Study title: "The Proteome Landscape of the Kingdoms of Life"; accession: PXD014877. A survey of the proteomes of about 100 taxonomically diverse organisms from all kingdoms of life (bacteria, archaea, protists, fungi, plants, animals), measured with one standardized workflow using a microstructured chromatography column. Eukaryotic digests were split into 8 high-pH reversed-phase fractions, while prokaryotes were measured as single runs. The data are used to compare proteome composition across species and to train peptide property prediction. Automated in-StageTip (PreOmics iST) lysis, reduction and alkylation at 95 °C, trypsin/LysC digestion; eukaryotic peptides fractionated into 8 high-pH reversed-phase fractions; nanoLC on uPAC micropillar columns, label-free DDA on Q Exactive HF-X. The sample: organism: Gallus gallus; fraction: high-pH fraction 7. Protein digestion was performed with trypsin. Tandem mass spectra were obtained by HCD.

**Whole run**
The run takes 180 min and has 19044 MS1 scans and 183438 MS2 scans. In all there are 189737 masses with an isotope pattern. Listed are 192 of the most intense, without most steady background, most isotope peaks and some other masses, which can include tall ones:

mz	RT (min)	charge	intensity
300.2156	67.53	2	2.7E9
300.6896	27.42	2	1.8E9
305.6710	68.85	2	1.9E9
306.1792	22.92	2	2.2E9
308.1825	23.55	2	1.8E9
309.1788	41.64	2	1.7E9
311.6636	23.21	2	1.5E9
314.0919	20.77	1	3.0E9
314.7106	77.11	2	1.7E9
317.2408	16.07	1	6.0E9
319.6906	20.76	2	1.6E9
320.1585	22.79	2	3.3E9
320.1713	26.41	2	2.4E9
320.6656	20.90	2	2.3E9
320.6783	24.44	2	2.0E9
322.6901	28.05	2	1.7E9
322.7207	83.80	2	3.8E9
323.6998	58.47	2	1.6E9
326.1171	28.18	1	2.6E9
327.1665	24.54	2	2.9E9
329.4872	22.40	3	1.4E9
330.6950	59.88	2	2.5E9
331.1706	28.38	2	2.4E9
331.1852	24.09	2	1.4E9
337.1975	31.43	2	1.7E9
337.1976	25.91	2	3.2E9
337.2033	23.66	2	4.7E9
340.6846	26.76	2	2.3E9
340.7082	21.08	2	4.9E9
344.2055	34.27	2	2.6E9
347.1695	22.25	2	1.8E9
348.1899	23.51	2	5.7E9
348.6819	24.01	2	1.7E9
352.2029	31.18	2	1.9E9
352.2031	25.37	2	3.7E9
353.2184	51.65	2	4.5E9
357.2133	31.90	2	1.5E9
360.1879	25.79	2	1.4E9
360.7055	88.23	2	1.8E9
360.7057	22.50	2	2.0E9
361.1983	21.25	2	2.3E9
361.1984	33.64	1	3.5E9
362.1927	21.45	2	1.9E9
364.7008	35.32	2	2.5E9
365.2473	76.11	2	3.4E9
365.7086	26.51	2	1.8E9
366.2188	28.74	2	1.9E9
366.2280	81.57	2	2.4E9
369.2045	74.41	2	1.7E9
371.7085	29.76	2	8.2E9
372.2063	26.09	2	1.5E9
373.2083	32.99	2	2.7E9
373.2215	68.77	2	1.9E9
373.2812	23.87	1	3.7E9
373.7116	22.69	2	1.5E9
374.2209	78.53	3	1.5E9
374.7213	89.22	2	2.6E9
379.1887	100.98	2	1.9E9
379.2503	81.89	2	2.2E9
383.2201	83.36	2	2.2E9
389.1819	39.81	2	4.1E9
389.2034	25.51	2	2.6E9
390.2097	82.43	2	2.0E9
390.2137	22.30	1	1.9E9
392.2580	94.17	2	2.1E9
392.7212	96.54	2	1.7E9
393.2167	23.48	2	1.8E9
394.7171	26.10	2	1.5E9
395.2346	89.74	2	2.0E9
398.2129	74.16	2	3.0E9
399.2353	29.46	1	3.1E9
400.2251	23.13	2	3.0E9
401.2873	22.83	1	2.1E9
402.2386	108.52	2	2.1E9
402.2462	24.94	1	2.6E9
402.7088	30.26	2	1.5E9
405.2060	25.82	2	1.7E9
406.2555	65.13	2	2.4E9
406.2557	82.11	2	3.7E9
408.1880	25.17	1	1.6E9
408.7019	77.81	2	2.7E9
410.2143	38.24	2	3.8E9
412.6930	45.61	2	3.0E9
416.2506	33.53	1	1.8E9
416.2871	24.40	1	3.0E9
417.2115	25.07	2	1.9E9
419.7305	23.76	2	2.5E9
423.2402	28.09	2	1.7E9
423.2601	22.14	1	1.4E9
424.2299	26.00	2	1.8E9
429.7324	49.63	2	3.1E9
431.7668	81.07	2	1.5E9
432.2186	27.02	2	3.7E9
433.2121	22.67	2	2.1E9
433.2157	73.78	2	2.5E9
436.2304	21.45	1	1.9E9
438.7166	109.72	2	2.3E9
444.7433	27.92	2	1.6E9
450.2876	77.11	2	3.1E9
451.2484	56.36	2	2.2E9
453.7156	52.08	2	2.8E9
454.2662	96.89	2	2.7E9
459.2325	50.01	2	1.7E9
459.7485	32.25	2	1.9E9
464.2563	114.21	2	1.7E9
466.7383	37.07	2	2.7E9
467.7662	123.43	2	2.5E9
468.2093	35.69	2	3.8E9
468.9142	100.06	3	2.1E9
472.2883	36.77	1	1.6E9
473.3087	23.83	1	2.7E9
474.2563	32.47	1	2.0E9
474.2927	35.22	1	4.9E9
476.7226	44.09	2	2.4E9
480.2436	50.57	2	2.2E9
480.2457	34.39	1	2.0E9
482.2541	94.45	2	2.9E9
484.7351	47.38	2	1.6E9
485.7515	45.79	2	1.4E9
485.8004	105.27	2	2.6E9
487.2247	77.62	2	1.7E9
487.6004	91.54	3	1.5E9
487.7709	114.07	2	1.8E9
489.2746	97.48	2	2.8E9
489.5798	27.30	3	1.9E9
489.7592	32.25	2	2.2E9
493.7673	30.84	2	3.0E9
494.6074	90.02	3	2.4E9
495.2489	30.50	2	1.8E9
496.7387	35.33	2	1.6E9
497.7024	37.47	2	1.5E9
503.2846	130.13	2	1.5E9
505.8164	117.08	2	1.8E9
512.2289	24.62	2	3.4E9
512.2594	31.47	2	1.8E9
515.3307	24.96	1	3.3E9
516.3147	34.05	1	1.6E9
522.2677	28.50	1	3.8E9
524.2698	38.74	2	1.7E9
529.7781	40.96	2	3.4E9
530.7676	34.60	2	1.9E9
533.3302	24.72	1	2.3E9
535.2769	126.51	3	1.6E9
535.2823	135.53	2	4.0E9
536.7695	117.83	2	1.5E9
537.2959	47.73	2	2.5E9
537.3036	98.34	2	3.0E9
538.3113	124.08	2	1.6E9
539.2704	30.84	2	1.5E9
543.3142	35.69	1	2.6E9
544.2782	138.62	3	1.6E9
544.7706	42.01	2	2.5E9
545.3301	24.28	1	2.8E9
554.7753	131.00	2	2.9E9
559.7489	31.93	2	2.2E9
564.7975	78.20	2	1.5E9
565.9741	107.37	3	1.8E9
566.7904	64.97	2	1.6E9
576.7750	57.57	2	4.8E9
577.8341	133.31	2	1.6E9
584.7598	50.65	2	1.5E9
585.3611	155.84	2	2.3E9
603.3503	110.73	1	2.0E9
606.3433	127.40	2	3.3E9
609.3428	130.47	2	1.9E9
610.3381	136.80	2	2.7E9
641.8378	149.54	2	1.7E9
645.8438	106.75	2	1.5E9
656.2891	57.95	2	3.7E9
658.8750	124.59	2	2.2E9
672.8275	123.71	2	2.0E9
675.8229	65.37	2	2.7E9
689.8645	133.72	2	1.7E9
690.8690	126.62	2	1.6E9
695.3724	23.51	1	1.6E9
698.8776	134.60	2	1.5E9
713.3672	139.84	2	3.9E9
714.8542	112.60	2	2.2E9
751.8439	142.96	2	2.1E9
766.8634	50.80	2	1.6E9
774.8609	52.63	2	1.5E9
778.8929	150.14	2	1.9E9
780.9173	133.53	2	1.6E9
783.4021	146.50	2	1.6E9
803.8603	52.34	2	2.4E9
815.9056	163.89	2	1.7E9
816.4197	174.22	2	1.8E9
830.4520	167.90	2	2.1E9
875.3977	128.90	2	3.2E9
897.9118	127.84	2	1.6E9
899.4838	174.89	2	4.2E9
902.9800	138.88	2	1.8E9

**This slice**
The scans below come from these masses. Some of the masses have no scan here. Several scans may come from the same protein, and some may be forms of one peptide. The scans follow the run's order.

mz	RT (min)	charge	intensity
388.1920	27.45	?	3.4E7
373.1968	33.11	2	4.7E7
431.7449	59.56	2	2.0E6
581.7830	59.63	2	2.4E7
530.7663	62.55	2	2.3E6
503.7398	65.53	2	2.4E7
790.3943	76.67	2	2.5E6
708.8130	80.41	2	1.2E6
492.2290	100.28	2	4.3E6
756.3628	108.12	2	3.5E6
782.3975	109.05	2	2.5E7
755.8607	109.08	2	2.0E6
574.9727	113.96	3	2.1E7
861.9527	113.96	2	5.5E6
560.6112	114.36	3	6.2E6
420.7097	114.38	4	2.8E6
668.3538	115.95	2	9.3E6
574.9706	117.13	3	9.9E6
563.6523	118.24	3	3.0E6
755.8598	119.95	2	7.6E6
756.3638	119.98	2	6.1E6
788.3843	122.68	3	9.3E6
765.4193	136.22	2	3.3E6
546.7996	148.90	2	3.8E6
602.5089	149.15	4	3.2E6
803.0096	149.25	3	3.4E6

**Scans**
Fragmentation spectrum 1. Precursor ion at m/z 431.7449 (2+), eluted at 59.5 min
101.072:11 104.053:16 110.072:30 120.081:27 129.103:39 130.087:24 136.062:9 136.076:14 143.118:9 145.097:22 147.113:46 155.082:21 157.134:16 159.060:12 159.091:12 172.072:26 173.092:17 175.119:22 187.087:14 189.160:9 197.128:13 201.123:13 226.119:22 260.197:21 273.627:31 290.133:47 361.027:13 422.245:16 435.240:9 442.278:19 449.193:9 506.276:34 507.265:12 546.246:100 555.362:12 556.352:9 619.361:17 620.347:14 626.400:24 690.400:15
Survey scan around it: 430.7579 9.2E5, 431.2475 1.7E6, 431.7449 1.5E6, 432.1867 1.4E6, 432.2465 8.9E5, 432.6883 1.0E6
Peptide matches:
#1 ATAIALM(ox)R (prob. 0.50)
#2 ATAISLMR (prob. 0.45)
Source protein: Transcription elongation factor SPT5 (SUPT5H, Q5ZI08), if the peptide is right
Peak identities for the leading candidate:
175.119  y1 +R
435.240  y3 +LM(ox)
506.276  y4 +A
619.361  y5 +I
690.400  y6 +A
173.092  b2 +AT
442.278  y4-CH4SO
555.362  y5-CH4SO
626.400  y6-CH4SO
155.082  b2-H2O
226.119  b3-H2O
145.097  a2
104.053  imm(M)

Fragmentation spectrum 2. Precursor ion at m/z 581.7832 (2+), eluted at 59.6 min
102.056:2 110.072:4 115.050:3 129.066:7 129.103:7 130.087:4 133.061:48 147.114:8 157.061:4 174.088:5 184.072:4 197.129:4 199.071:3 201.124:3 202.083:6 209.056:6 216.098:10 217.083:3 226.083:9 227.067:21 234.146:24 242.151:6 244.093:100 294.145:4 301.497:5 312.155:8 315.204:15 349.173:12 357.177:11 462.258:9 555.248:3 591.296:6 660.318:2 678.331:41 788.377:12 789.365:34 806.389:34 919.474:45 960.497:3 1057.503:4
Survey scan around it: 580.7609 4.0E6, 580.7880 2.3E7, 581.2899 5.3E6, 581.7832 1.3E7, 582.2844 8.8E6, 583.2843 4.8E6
Peptide matches:
#1 DQIQSELDSK (prob. 0.99)
Source protein: Sorting nexin 7 (SNX7, A0A8V0ZR21)
Peak identities:
147.114  y1 +K
234.146  y2 +S
349.173  y3 +D
462.258  y4 +L
591.296  y5 +E
678.331  y6 +S
806.389  y7 +Q
919.474  y8 +I
244.093  b2 +DQ
357.177  b3 +I
129.103  y1-H2O
130.087  y1-NH3
660.318  y6-H2O
788.377  y7-H2O
789.365  y7-NH3
226.083  b2-H2O
227.067  b2-NH3
555.248  b5-NH3
216.098  a2
199.071  int(SE-H2O)
217.083  int(SE)
242.151  int(QI)
102.056  imm(E)

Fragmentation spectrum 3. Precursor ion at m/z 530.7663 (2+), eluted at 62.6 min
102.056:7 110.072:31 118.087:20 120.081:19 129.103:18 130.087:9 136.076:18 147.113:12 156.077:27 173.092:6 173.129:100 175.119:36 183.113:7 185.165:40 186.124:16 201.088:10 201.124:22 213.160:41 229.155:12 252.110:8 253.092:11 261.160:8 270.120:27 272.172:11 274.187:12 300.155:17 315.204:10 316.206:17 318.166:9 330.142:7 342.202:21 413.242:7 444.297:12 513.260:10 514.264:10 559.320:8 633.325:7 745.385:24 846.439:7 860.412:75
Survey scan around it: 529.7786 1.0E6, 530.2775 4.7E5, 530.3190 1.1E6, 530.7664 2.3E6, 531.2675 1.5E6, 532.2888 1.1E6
Peptide matches:
#1 SIDGEDGIVR (prob. 0.99)
Source protein: Transcription elongation factor SPT5 (SUPT5H, Q5ZI08)
Peak identities:
175.119  y1 +R
274.187  y2 +V
444.297  y4 +GI
559.320  y5 +D
745.385  y7 +GE
860.412  y8 +D
201.124  b2 +SI
183.113  b2-H2O
173.129  a2
102.056  imm(E)

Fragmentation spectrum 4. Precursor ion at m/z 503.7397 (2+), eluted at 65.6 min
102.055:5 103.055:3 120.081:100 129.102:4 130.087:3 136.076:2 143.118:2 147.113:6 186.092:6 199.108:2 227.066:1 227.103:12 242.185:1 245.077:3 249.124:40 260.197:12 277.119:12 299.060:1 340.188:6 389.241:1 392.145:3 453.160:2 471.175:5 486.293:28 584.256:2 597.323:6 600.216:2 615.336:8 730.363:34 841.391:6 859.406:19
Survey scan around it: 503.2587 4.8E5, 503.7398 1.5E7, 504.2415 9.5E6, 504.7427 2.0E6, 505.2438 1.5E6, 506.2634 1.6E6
Peptide matches:
#1 FEDEPELK (prob. 0.99)
Source protein: Sorting nexin 7 (SNX7, A0A8V0ZR21)
Peak identities:
147.113  y1 +K
260.197  y2 +L
389.241  y3 +E
486.293  y4 +P
615.336  y5 +E
730.363  y6 +D
859.406  y7 +E
277.119  b2 +FE
392.145  b3 +D
129.102  y1-H2O
130.087  y1-NH3
242.185  y2-H2O
597.323  y5-H2O
841.391  y7-H2O
249.124  a2
199.108  int(EP-CO)
227.066  int(ED-H2O)
227.103  int(EP)
245.077  int(ED)
340.188  int(PEL)
471.175  int(EDEP)
102.055  imm(E)
120.081  imm(F)

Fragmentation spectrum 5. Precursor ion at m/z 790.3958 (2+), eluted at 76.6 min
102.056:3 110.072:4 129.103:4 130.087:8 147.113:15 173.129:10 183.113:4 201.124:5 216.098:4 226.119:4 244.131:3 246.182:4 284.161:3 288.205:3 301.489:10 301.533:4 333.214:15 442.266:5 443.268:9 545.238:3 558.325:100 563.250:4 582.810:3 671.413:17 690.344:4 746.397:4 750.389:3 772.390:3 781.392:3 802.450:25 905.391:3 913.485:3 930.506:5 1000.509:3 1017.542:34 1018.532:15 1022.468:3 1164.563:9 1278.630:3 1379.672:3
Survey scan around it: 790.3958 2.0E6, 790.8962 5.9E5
Peptide matches:
#1 VTTNM(ox)SQMLP(ox)QAVK (prob. 0.98)
Source protein: Epoxide hydrolase 1 (EPHX1L, E1C7F4)
Peak identities:
147.113  y1 +K
246.182  y2 +V
558.325  y5 +P(ox)QA
671.413  y6 +L
802.450  y7 +M
930.506  y8 +Q
1017.542  y9 +S
1164.563  y10 +M(ox)
1278.630  y11 +N
1379.672  y12 +T
690.344  y12²⁺
201.124  b2 +VT
563.250  b5 +TNM(ox)
1022.468  b9
129.103  y1-H2O
130.087  y1-NH3
913.485  y8-NH3
1000.509  y9-NH3
183.113  b2-H2O
284.161  b3-H2O
545.238  b5-H2O
173.129  a2
781.392  precursor-H2O²⁺
216.098  int(TN)

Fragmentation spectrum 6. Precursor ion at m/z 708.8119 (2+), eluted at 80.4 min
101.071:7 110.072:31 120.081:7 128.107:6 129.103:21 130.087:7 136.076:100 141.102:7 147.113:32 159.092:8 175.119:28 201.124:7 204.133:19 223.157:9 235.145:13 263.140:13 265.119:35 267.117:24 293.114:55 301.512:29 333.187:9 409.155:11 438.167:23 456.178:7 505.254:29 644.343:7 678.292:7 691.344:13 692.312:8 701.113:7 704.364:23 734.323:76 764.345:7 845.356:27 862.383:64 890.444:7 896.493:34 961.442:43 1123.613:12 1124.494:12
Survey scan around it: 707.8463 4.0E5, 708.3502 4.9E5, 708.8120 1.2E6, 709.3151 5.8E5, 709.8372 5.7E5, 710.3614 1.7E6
Peptide matches:
#1 EYYVQGGDWGSR (prob. 0.99)
Source protein: Epoxide hydrolase 1 (EPHX1L, E1C7F4)
Peak identities:
175.119  y1 +R
505.254  y4 +WGS
734.323  y7 +GGD
862.383  y8 +Q
961.442  y9 +V
293.114  b2 +EY
456.178  b3 +Y
845.356  y8-NH3
438.167  b3-H2O
265.119  a2
235.145  int(YV-CO)
263.140  int(YV)
101.071  imm(Q)
136.076  imm(Y)
159.092  imm(W)

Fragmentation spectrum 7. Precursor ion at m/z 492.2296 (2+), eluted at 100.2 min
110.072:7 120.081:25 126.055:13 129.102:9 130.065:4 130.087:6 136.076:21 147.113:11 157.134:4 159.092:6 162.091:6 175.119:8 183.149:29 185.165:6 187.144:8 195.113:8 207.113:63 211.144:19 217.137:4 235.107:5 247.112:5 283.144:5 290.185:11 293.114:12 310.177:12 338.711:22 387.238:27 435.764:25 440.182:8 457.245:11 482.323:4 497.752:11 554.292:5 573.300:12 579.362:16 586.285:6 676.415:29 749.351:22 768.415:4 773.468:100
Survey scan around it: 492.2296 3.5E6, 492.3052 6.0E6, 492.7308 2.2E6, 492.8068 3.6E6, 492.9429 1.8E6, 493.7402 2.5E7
Peptide matches:
#1 SFYEFYK (prob. 0.90)
Source protein: Epoxide hydrolase 1 (EPHX1L, E1C7F4)
Peak identities:
147.113  y1 +K
310.177  y2 +Y
457.245  y3 +F
586.285  y4 +E
749.351  y5 +Y
235.107  b2 +SF
129.102  y1-H2O
130.087  y1-NH3
207.113  a2
440.182  int(FYE)
120.081  imm(F)
136.076  imm(Y)

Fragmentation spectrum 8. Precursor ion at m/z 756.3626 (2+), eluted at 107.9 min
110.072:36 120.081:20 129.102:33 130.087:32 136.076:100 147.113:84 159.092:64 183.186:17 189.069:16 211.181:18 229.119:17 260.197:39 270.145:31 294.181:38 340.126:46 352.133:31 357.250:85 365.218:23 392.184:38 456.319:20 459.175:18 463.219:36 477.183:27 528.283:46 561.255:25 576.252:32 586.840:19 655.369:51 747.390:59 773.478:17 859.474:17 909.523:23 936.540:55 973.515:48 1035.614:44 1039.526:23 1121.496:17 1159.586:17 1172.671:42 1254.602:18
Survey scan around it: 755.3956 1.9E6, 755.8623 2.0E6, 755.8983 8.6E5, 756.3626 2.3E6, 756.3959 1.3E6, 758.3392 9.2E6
Peptide matches:
#1 MGYWNQQM(ox)VPIK selected as M+1 (prob. 0.99)
Source protein: Transcription elongation factor SPT5 (SUPT5H, Q5ZI08)
Peak identities:
147.113  y1 +K
260.197  y2 +I
357.250  y3 +P
456.319  y4 +V
859.474  y7 +QQM(ox)
973.515  y8 +N
1159.586  y9 +W
189.069  b2 +MG
352.133  b3 +Y
129.102  y1-H2O
130.087  y1-NH3
136.076  imm(Y)
159.092  imm(W)

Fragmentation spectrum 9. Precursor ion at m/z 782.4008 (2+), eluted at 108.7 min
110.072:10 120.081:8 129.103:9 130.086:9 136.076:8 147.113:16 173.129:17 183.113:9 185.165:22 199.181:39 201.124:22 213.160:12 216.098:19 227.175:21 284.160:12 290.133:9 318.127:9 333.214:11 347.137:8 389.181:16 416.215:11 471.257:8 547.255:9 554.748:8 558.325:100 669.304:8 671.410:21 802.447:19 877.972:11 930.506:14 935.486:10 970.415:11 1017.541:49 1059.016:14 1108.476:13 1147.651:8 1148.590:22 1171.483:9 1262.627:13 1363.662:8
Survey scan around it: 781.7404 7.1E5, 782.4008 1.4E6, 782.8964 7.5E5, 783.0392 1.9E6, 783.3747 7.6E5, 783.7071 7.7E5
Against scan 5, the neutral mass is about 15.99 Da lighter. Recurring here: that scan's b2, y1, y5, y6, y7, y8 and y9. Moved by the same mass: scan 5's b5 to 547.255, y10 to 1148.590, y11 to 1262.627, y12 to 1363.662.
Peptide matches:
#1 VTTNMSQMLP(ox)QAVK (prob. 0.90)
#2 VTTNMSQM(ox)LPQAVK (prob. 0.10)
Source protein: Epoxide hydrolase 1 (EPHX1L, E1C7F4)
Peak identities for the leading candidate:
147.113  y1 +K
558.325  y5
671.410  y6 +L
802.447  y7 +M
930.506  y8 +Q
1017.541  y9 +S
1148.590  y10 +M
1262.627  y11 +N
1363.662  y12 +T
201.124  b2 +VT
416.215  b4 +TN
547.255  b5 +M
129.103  y1-H2O
130.086  y1-NH3
183.113  b2-H2O
284.160  b3-H2O
173.129  a2
216.098  int(TN)
347.137  int(TNM)

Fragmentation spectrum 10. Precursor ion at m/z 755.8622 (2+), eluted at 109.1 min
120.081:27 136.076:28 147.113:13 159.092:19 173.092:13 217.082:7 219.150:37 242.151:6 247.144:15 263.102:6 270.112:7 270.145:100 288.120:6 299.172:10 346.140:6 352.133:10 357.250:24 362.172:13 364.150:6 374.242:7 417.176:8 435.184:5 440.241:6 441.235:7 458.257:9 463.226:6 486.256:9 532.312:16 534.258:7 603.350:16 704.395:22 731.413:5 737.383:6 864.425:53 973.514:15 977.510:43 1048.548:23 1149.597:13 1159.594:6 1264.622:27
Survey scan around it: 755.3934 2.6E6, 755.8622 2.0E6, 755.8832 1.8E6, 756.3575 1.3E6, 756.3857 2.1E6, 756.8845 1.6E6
Peptide matches:
#1 MGYWNQQM(ox)VPIK (prob. 0.99)
Source protein: Transcription elongation factor SPT5 (SUPT5H, Q5ZI08)
Peak identities:
147.113  y1 +K
357.250  y3 +PI
603.350  y5 +M(ox)V
731.413  y6 +Q
973.514  y8 +NQ
1159.594  y9 +W
352.133  b3 +MGY
136.076  imm(Y)
159.092  imm(W)

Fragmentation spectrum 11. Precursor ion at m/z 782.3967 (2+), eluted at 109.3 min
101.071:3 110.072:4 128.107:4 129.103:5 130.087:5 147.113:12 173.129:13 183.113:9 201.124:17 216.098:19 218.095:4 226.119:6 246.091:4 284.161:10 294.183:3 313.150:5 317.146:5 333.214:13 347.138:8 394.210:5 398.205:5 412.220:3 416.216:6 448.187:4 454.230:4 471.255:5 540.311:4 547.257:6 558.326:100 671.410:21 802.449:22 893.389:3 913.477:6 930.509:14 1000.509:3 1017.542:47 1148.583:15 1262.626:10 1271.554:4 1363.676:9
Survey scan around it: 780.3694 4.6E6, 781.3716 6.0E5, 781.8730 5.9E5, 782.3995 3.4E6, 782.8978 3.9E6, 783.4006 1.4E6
Same precursor as scan 9. Shared peaks include that scan's y5, y6, y7, y8, y9, y10, y11 and y12.
Peptide matches:
#1 VTTNMSQMLP(ox)QAVK (prob. 0.99)
Source protein: Epoxide hydrolase 1 (EPHX1L, E1C7F4)
Peak identities:
147.113  y1 +K
558.326  y5
671.410  y6 +L
802.449  y7 +M
930.509  y8 +Q
1017.542  y9 +S
1148.583  y10 +M
1262.626  y11 +N
1363.676  y12 +T
201.124  b2 +VT
416.216  b4 +TN
547.257  b5 +M
893.389  b8 +SQM
129.103  y1-H2O
130.087  y1-NH3
913.477  y8-NH3
1000.509  y9-NH3
183.113  b2-H2O
284.161  b3-H2O
398.205  b4-H2O
173.129  a2
216.098  int(TN)
218.095  int(NM-CO)
246.091  int(NM)
313.150  int(P(ox)QA)
317.146  int(TTN)
347.138  int(TNM)
412.220  int(P(ox)QAV)
448.187  int(TTNM)
101.071  imm(Q)

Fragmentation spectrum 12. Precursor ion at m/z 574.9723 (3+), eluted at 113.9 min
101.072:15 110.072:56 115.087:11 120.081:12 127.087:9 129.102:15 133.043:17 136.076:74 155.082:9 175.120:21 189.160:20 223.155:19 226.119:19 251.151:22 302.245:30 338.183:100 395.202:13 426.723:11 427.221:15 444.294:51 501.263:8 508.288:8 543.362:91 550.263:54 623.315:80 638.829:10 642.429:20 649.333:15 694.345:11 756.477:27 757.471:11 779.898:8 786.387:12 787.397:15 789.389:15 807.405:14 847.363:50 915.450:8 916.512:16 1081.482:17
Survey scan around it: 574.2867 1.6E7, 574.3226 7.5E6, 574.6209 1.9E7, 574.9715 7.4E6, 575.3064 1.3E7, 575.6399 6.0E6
Peptide matches:
#1 HIGSIDPSC(cam)NVVGVIR (prob. 0.99)
Source protein: Protein-serine/threonine kinase (PDK1, F1NLP2)
Peak identities:
175.120  y1 +R
444.294  y4 +GVI
543.362  y5 +V
642.429  y6 +V
756.477  y7 +N
916.512  y8 +C(cam)
251.151  b2 +HI
395.202  b4 +GS
508.288  b5 +I
623.315  b6 +D
807.405  b8 +PS
1081.482  b10 +C(cam)N
789.389  b8-H2O
223.155  a2
110.072  imm(H)
133.043  imm(C(cam))

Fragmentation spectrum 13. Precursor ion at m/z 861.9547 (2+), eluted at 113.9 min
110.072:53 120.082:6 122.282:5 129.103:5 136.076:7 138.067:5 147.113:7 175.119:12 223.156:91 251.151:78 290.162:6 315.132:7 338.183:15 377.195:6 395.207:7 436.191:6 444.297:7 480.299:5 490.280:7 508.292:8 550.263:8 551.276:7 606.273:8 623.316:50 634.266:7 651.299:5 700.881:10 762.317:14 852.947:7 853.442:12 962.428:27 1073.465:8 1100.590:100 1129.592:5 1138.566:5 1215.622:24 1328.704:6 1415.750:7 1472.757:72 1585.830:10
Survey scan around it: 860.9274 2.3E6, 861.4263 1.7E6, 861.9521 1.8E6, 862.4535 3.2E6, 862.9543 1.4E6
Same neutral mass as scan 12, in a different charge state and at about the same time. Shared peaks include scan 12's b2, b4, b5, b6, y1 and y4.
Peptide matches:
#1 HIGSIDPSC(cam)NVVGVIR (prob. 0.99)
Source protein: Protein-serine/threonine kinase (PDK1, F1NLP2)
Peak identities:
175.119  y1 +R
444.297  y4 +GVI
1100.590  y10
1215.622  y11 +D
1328.704  y12 +I
1415.750  y13 +S
1472.757  y14 +G
1585.830  y15 +I
251.151  b2 +HI
395.207  b4 +GS
508.292  b5 +I
623.316  b6 +D
290.162  b3-H2O
377.195  b4-H2O
490.280  b5-H2O
223.156  a2
852.947  precursor-H2O²⁺
853.442  precursor-NH3²⁺
110.072  imm(H)

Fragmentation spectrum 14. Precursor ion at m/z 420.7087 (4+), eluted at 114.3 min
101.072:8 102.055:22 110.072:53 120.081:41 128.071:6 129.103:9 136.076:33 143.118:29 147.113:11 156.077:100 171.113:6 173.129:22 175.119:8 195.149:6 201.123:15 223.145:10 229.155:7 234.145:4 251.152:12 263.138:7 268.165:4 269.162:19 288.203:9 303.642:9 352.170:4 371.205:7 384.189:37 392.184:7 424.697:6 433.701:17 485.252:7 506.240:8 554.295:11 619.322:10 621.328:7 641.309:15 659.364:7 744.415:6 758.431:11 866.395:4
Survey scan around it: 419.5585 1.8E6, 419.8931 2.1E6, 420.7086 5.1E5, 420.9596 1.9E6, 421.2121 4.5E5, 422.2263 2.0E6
Peptide matches:
#1 YPHFHTTIEGIDIH (prob. 0.85)
#2 another sequence or form (prob. 0.15)
Source protein: Epoxide hydrolase 1 (EPHX1L, E1C7F4)
Peak identities:
156.077  y1 +H
269.162  y2 +I
384.189  y3 +D
554.295  y5 +GI
392.184  b6²⁺
251.152  y2-H2O
866.395  b7-H2O
433.701  b7-H2O²⁺
143.118  int(GI-CO)
171.113  int(GI)
102.055  imm(E)
110.072  imm(H)
120.081  imm(F)
136.076  imm(Y)

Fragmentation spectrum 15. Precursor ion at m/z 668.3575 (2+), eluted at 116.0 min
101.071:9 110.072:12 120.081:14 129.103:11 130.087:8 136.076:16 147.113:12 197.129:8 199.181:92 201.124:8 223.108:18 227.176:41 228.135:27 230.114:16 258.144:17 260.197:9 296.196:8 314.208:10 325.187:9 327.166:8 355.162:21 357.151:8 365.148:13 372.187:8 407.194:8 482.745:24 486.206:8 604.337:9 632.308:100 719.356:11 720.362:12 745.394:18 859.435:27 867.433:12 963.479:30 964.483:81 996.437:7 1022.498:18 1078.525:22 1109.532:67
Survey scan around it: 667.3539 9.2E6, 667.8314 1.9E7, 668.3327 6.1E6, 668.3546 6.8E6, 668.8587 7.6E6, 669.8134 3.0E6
Peptide matches:
#1 LLSYNLPQEMK (prob. 0.90)
Source protein: Ethanolamine kinase (CHKA, A0A1D5P2G3)
Peak identities:
147.113  y1 +K
407.194  y3 +EM
632.308  y5 +PQ
745.394  y6 +L
859.435  y7 +N
1022.498  y8 +Y
1109.532  y9 +S
227.176  b2 +LL
314.208  b3 +S
129.103  y1-H2O
130.087  y1-NH3
296.196  b3-H2O
199.181  a2
201.124  int(LS)
228.135  int(NL)
325.187  int(NLP)
355.162  int(PQE)
365.148  int(SYN)
486.206  int(PQEM)
101.071  imm(Q)
136.076  imm(Y)

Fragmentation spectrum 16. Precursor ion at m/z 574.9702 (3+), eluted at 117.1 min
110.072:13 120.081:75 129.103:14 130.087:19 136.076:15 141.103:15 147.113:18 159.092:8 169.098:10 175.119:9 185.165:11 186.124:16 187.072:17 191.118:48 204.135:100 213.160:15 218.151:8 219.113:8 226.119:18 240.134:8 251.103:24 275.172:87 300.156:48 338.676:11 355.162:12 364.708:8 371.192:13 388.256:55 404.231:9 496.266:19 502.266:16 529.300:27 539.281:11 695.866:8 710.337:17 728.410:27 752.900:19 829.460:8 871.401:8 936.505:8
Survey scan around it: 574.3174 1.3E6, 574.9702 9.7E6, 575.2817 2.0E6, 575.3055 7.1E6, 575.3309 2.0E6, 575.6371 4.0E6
Peptide matches:
#1 AFPQEIAHTPQVWAK (prob. 0.90)
Source protein: Epoxide hydrolase 1 (EPHX1L, E1C7F4)
Peak identities:
147.113  y1 +K
218.151  y2 +A
404.231  y3 +W
728.410  y6 +PQV
364.708  y6²⁺
829.460  y7 +T
752.900  y13²⁺
502.266  y13³⁺
219.113  b2 +AF
129.103  y1-H2O
130.087  y1-NH3
695.866  y12-NH3²⁺
191.118  a2
355.162  int(PQE)
371.192  int(QEI)
539.281  int(PQEIA)
110.072  imm(H)
120.081  imm(F)
159.092  imm(W)

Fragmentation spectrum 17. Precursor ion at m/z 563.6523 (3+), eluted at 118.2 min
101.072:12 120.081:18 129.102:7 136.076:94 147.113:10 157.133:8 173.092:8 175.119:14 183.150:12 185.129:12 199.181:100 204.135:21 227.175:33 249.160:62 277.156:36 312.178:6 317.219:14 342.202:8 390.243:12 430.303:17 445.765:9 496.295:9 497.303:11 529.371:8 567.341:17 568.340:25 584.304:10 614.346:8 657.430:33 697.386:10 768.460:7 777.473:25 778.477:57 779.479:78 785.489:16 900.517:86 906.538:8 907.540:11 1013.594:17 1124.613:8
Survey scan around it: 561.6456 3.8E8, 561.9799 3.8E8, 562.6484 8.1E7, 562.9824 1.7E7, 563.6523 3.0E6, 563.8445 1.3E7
Peptide matches: unknown
A peptide near this m/z would explain some peaks: LLDQGAVLLGK/2 at m/z 563.84, with y1 147.113, y2 204.135, b2 227.175, y3 317.219, b3 342.202, y4 430.303, y5 529.371, y7 657.430, b7 697.386, y8 785.489, y9 900.517, y10 1013.594

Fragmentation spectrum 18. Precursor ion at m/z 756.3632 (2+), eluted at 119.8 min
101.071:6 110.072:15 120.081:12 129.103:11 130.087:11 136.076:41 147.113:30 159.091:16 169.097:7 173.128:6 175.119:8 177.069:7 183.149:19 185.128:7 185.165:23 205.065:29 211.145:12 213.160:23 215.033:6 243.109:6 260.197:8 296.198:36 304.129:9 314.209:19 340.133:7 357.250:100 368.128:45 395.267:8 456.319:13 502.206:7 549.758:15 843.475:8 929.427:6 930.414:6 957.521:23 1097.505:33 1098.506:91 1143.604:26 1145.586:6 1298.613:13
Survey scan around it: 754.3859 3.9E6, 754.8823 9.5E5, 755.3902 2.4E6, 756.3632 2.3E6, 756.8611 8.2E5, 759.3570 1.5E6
Peptide matches:
#1 M(ox)GYWNQQMVPIK selected as M+1 (prob. 0.99)
Source protein: Transcription elongation factor SPT5 (SUPT5H, Q5ZI08)
Peak identities:
147.113  y1 +K
260.197  y2 +I
357.250  y3 +P
456.319  y4 +V
843.475  y7 +QQM
957.521  y8 +N
1143.604  y9 +W
205.065  b2 +M(ox)G
368.128  b3 +Y
129.103  y1-H2O
130.087  y1-NH3
304.129  b3-CH4SO
177.069  a2
340.133  a3
183.149  int(PI-CO)
211.145  int(PI)
243.109  int(NQ)
502.206  int(NQQM)
101.071  imm(Q)
136.076  imm(Y)
159.091  imm(W)

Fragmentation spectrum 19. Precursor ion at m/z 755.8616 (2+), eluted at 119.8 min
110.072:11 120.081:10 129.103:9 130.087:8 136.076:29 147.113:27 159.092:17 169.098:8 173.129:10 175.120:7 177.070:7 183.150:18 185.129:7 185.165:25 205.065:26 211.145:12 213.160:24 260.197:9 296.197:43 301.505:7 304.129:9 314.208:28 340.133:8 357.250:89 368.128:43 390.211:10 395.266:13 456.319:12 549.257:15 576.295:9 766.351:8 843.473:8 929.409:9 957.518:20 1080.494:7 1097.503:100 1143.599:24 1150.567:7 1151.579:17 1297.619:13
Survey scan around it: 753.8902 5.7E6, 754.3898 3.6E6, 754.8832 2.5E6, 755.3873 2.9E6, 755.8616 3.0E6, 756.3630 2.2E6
Peptide matches:
#1 M(ox)GYWNQQMVPIK (prob. 0.99)
Source protein: Transcription elongation factor SPT5 (SUPT5H, Q5ZI08)
Peak identities:
147.113  y1 +K
260.197  y2 +I
357.250  y3 +P
456.319  y4 +V
843.473  y7 +QQM
957.518  y8 +N
1143.599  y9 +W
205.065  b2 +M(ox)G
368.128  b3 +Y
129.103  y1-H2O
130.087  y1-NH3
304.129  b3-CH4SO
177.070  a2
340.133  a3
183.150  int(PI-CO)
211.145  int(PI)
136.076  imm(Y)
159.092  imm(W)

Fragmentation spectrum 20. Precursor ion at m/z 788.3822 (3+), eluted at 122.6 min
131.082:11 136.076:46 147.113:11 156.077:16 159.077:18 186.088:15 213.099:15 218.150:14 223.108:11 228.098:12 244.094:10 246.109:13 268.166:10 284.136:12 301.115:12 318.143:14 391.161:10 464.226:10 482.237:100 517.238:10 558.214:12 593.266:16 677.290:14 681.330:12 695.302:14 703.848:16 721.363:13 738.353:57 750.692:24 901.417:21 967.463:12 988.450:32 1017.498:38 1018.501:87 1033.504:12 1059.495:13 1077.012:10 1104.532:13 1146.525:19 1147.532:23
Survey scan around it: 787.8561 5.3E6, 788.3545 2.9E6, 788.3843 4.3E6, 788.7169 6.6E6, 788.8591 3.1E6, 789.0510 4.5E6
Peptide matches:
#1 IPGYGFSEAPHQQGFDTLATAR (prob. 0.45)
#2 another sequence or form (prob. 0.55)
Source protein: Epoxide hydrolase 1 (EPHX1L, E1C7F4), if the peptide is right
Peak identities:
721.363  y13²⁺
1077.012  y20²⁺
750.692  y21³⁺ +P
268.166  b3 +IPG
1059.495  b20²⁺
136.076  imm(Y)

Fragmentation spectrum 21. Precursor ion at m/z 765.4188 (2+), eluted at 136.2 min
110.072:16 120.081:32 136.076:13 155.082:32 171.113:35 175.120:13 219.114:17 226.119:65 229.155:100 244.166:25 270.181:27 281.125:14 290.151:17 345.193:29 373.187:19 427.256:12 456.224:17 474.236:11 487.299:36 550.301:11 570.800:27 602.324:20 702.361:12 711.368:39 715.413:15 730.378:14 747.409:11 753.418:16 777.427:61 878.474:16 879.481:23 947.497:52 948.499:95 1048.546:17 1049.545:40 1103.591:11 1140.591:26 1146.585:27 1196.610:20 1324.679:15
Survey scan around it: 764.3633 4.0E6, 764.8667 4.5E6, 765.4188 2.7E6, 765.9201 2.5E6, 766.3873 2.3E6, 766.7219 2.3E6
Peptide matches:
#1 GLEHLAGVPGATPTPL (prob. 0.75)
#2 another sequence or form (prob. 0.25)
Source protein: Sorting nexin 7 (SNX7, A0A8V0ZR21), if the peptide is right
Peak identities:
229.155  y2 +PL
427.256  y4 +PT
753.418  y8
171.113  b2 +GL
550.301  b5 +EHL
777.427  b8 +AGV
1103.591  b12
226.119  int(PGA)
110.072  imm(H)

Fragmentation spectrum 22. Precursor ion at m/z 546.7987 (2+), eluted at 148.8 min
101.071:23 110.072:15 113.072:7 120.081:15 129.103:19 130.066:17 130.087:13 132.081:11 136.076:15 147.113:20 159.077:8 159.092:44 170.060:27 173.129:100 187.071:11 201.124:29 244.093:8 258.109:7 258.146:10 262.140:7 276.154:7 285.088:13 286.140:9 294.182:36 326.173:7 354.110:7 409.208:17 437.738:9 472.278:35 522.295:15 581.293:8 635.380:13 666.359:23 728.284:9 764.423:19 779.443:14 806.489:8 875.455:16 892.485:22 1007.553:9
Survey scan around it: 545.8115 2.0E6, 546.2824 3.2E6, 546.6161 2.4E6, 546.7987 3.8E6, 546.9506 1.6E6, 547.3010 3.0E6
Peptide matches:
#1 SLQEILDFK (prob. 0.50)
#2 SLQELLDFK (prob. 0.50)
Source protein: Protein-serine/threonine kinase (PDK1, F1NLP2)
Peak identities for the leading candidate:
147.113  y1 +K
294.182  y2 +F
409.208  y3 +D
522.295  y4 +L
635.380  y5 +I
764.423  y6 +E
892.485  y7 +Q
201.124  b2 +SL
129.103  y1-H2O
130.087  y1-NH3
875.455  y7-NH3
437.738  y7-H2O²⁺
173.129  a2
258.109  int(QE)
101.071  imm(Q)
120.081  imm(F)

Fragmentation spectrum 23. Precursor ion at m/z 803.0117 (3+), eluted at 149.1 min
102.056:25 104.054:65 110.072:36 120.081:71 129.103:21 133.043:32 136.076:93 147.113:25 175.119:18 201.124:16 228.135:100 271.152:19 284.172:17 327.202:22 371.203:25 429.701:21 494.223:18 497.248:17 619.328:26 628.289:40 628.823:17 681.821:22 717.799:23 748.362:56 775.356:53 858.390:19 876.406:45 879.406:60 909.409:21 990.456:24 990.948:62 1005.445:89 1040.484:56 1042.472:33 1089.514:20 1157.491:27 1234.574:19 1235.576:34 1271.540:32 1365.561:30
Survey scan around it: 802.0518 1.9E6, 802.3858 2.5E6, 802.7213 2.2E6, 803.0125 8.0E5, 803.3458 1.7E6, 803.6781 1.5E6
Peptide matches:
#1 NRPEMFTEMNDYMETFSHK (prob. 0.99)
Source protein: Sorting nexin 7 (SNX7, A0A8V0ZR21)
Peak identities:
147.113  y1 +K
284.172  y2 +H
371.203  y3 +S
619.328  y5 +TF
748.362  y6 +E
879.406  y7 +M
1042.472  y8 +Y
1157.491  y9 +D
1271.540  y10 +N
271.152  b2 +NR
497.248  b4 +PE
628.289  b5 +M
775.356  b6 +F
876.406  b7 +T
1005.445  b8 +E
1365.561  b11 +MND
129.103  y1-H2O
858.390  b7-H2O
429.701  b7-H2O²⁺
494.223  b8-H2O²⁺
102.056  imm(E)
104.054  imm(M)
110.072  imm(H)
120.081  imm(F)
136.076  imm(Y)

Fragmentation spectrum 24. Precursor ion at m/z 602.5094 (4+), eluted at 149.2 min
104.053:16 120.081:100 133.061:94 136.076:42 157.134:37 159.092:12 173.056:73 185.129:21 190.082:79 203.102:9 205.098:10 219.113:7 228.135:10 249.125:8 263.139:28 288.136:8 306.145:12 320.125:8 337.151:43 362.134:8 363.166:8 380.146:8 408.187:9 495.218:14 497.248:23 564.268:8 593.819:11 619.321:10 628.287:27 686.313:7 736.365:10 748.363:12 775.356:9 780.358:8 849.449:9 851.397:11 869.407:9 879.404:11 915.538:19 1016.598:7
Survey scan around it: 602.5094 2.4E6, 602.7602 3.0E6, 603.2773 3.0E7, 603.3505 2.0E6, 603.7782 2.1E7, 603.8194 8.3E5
The same neutral mass as scan 23, in a different charge state and at about the same time. The peaks in common include scan 23's b4, b5, b6, y5, y6 and y7.
Peptide matches:
#1 NRPEMFTEMNDYMETFSHK (prob. 0.90)
Source protein: Sorting nexin 7 (SNX7, A0A8V0ZR21)
Peak identities:
619.321  y5
748.363  y6 +E
879.404  y7 +M
497.248  b4
249.125  b4²⁺
628.287  b5 +M
775.356  b6 +F
104.053  imm(M)
120.081  imm(F)
136.076  imm(Y)

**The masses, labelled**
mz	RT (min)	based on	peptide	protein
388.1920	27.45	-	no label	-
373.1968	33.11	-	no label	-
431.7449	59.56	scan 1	ATAIALM(ox)R (uncertain)	SUPT5H, if the peptide is right
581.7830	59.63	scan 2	DQIQSELDSK	SNX7
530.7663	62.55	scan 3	SIDGEDGIVR	SUPT5H
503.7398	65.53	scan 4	FEDEPELK	SNX7
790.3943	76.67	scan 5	VTTNM(ox)SQMLP(ox)QAVK	EPHX1L
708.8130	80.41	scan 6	EYYVQGGDWGSR	EPHX1L
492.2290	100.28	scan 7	SFYEFYK	EPHX1L
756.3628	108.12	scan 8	MGYWNQQM(ox)VPIK selected as M+1	SUPT5H
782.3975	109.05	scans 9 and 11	VTTNMSQMLP(ox)QAVK	EPHX1L
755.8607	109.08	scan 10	MGYWNQQM(ox)VPIK	SUPT5H
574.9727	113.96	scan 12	HIGSIDPSC(cam)NVVGVIR	PDK1
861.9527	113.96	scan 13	HIGSIDPSC(cam)NVVGVIR	PDK1
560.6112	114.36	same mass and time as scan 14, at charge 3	YPHFHTTIEGIDIH	EPHX1L
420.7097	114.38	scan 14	YPHFHTTIEGIDIH	EPHX1L
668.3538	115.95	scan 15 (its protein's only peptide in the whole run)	LLSYNLPQEMK	CHKA (rests on one peptide)
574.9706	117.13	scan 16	AFPQEIAHTPQVWAK	EPHX1L
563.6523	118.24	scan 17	no label	-
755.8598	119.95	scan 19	M(ox)GYWNQQMVPIK	SUPT5H
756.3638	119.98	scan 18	M(ox)GYWNQQMVPIK selected as M+1	SUPT5H
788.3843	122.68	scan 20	IPGYGFSEAPHQQGFDTLATAR (only a guess)	EPHX1L, if the peptide is right
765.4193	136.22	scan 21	GLEHLAGVPGATPTPL (uncertain)	SNX7, if the peptide is right
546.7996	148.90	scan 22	SLQEILDFK (I or L uncertain)	PDK1
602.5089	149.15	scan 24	NRPEMFTEMNDYMETFSHK	SNX7
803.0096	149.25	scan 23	NRPEMFTEMNDYMETFSHK	SNX7

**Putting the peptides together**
- Scans 2, 4, 23 and 24: 3 peptides of Sorting nexin 7 (SNX7, A0A8V0ZR21). These scans cover residues 83-90, 242-260 and 350-359 of its 464 residues. Scan 21 may belong here too.
- Scans 3, 8, 10, 18 and 19: 2 peptides of Transcription elongation factor SPT5 (SUPT5H, Q5ZI08). These scans cover residues 244-255 and 1049-1058 of its 1079 residues. Scan 1 may belong here too.
- Scans 5, 6, 7, 9, 11, 14 and 16: 5 peptides of Epoxide hydrolase 1 (EPHX1L, E1C7F4). These scans cover residues 141-154, 181-187, 248-273 and 431-445 of its 486 residues. Scan 20 may belong here too.
- Scans 12, 13 and 22: 2 peptides of Protein-serine/threonine kinase (PDK1, F1NLP2). These scans cover residues 91-99 and 187-202 of its 408 residues.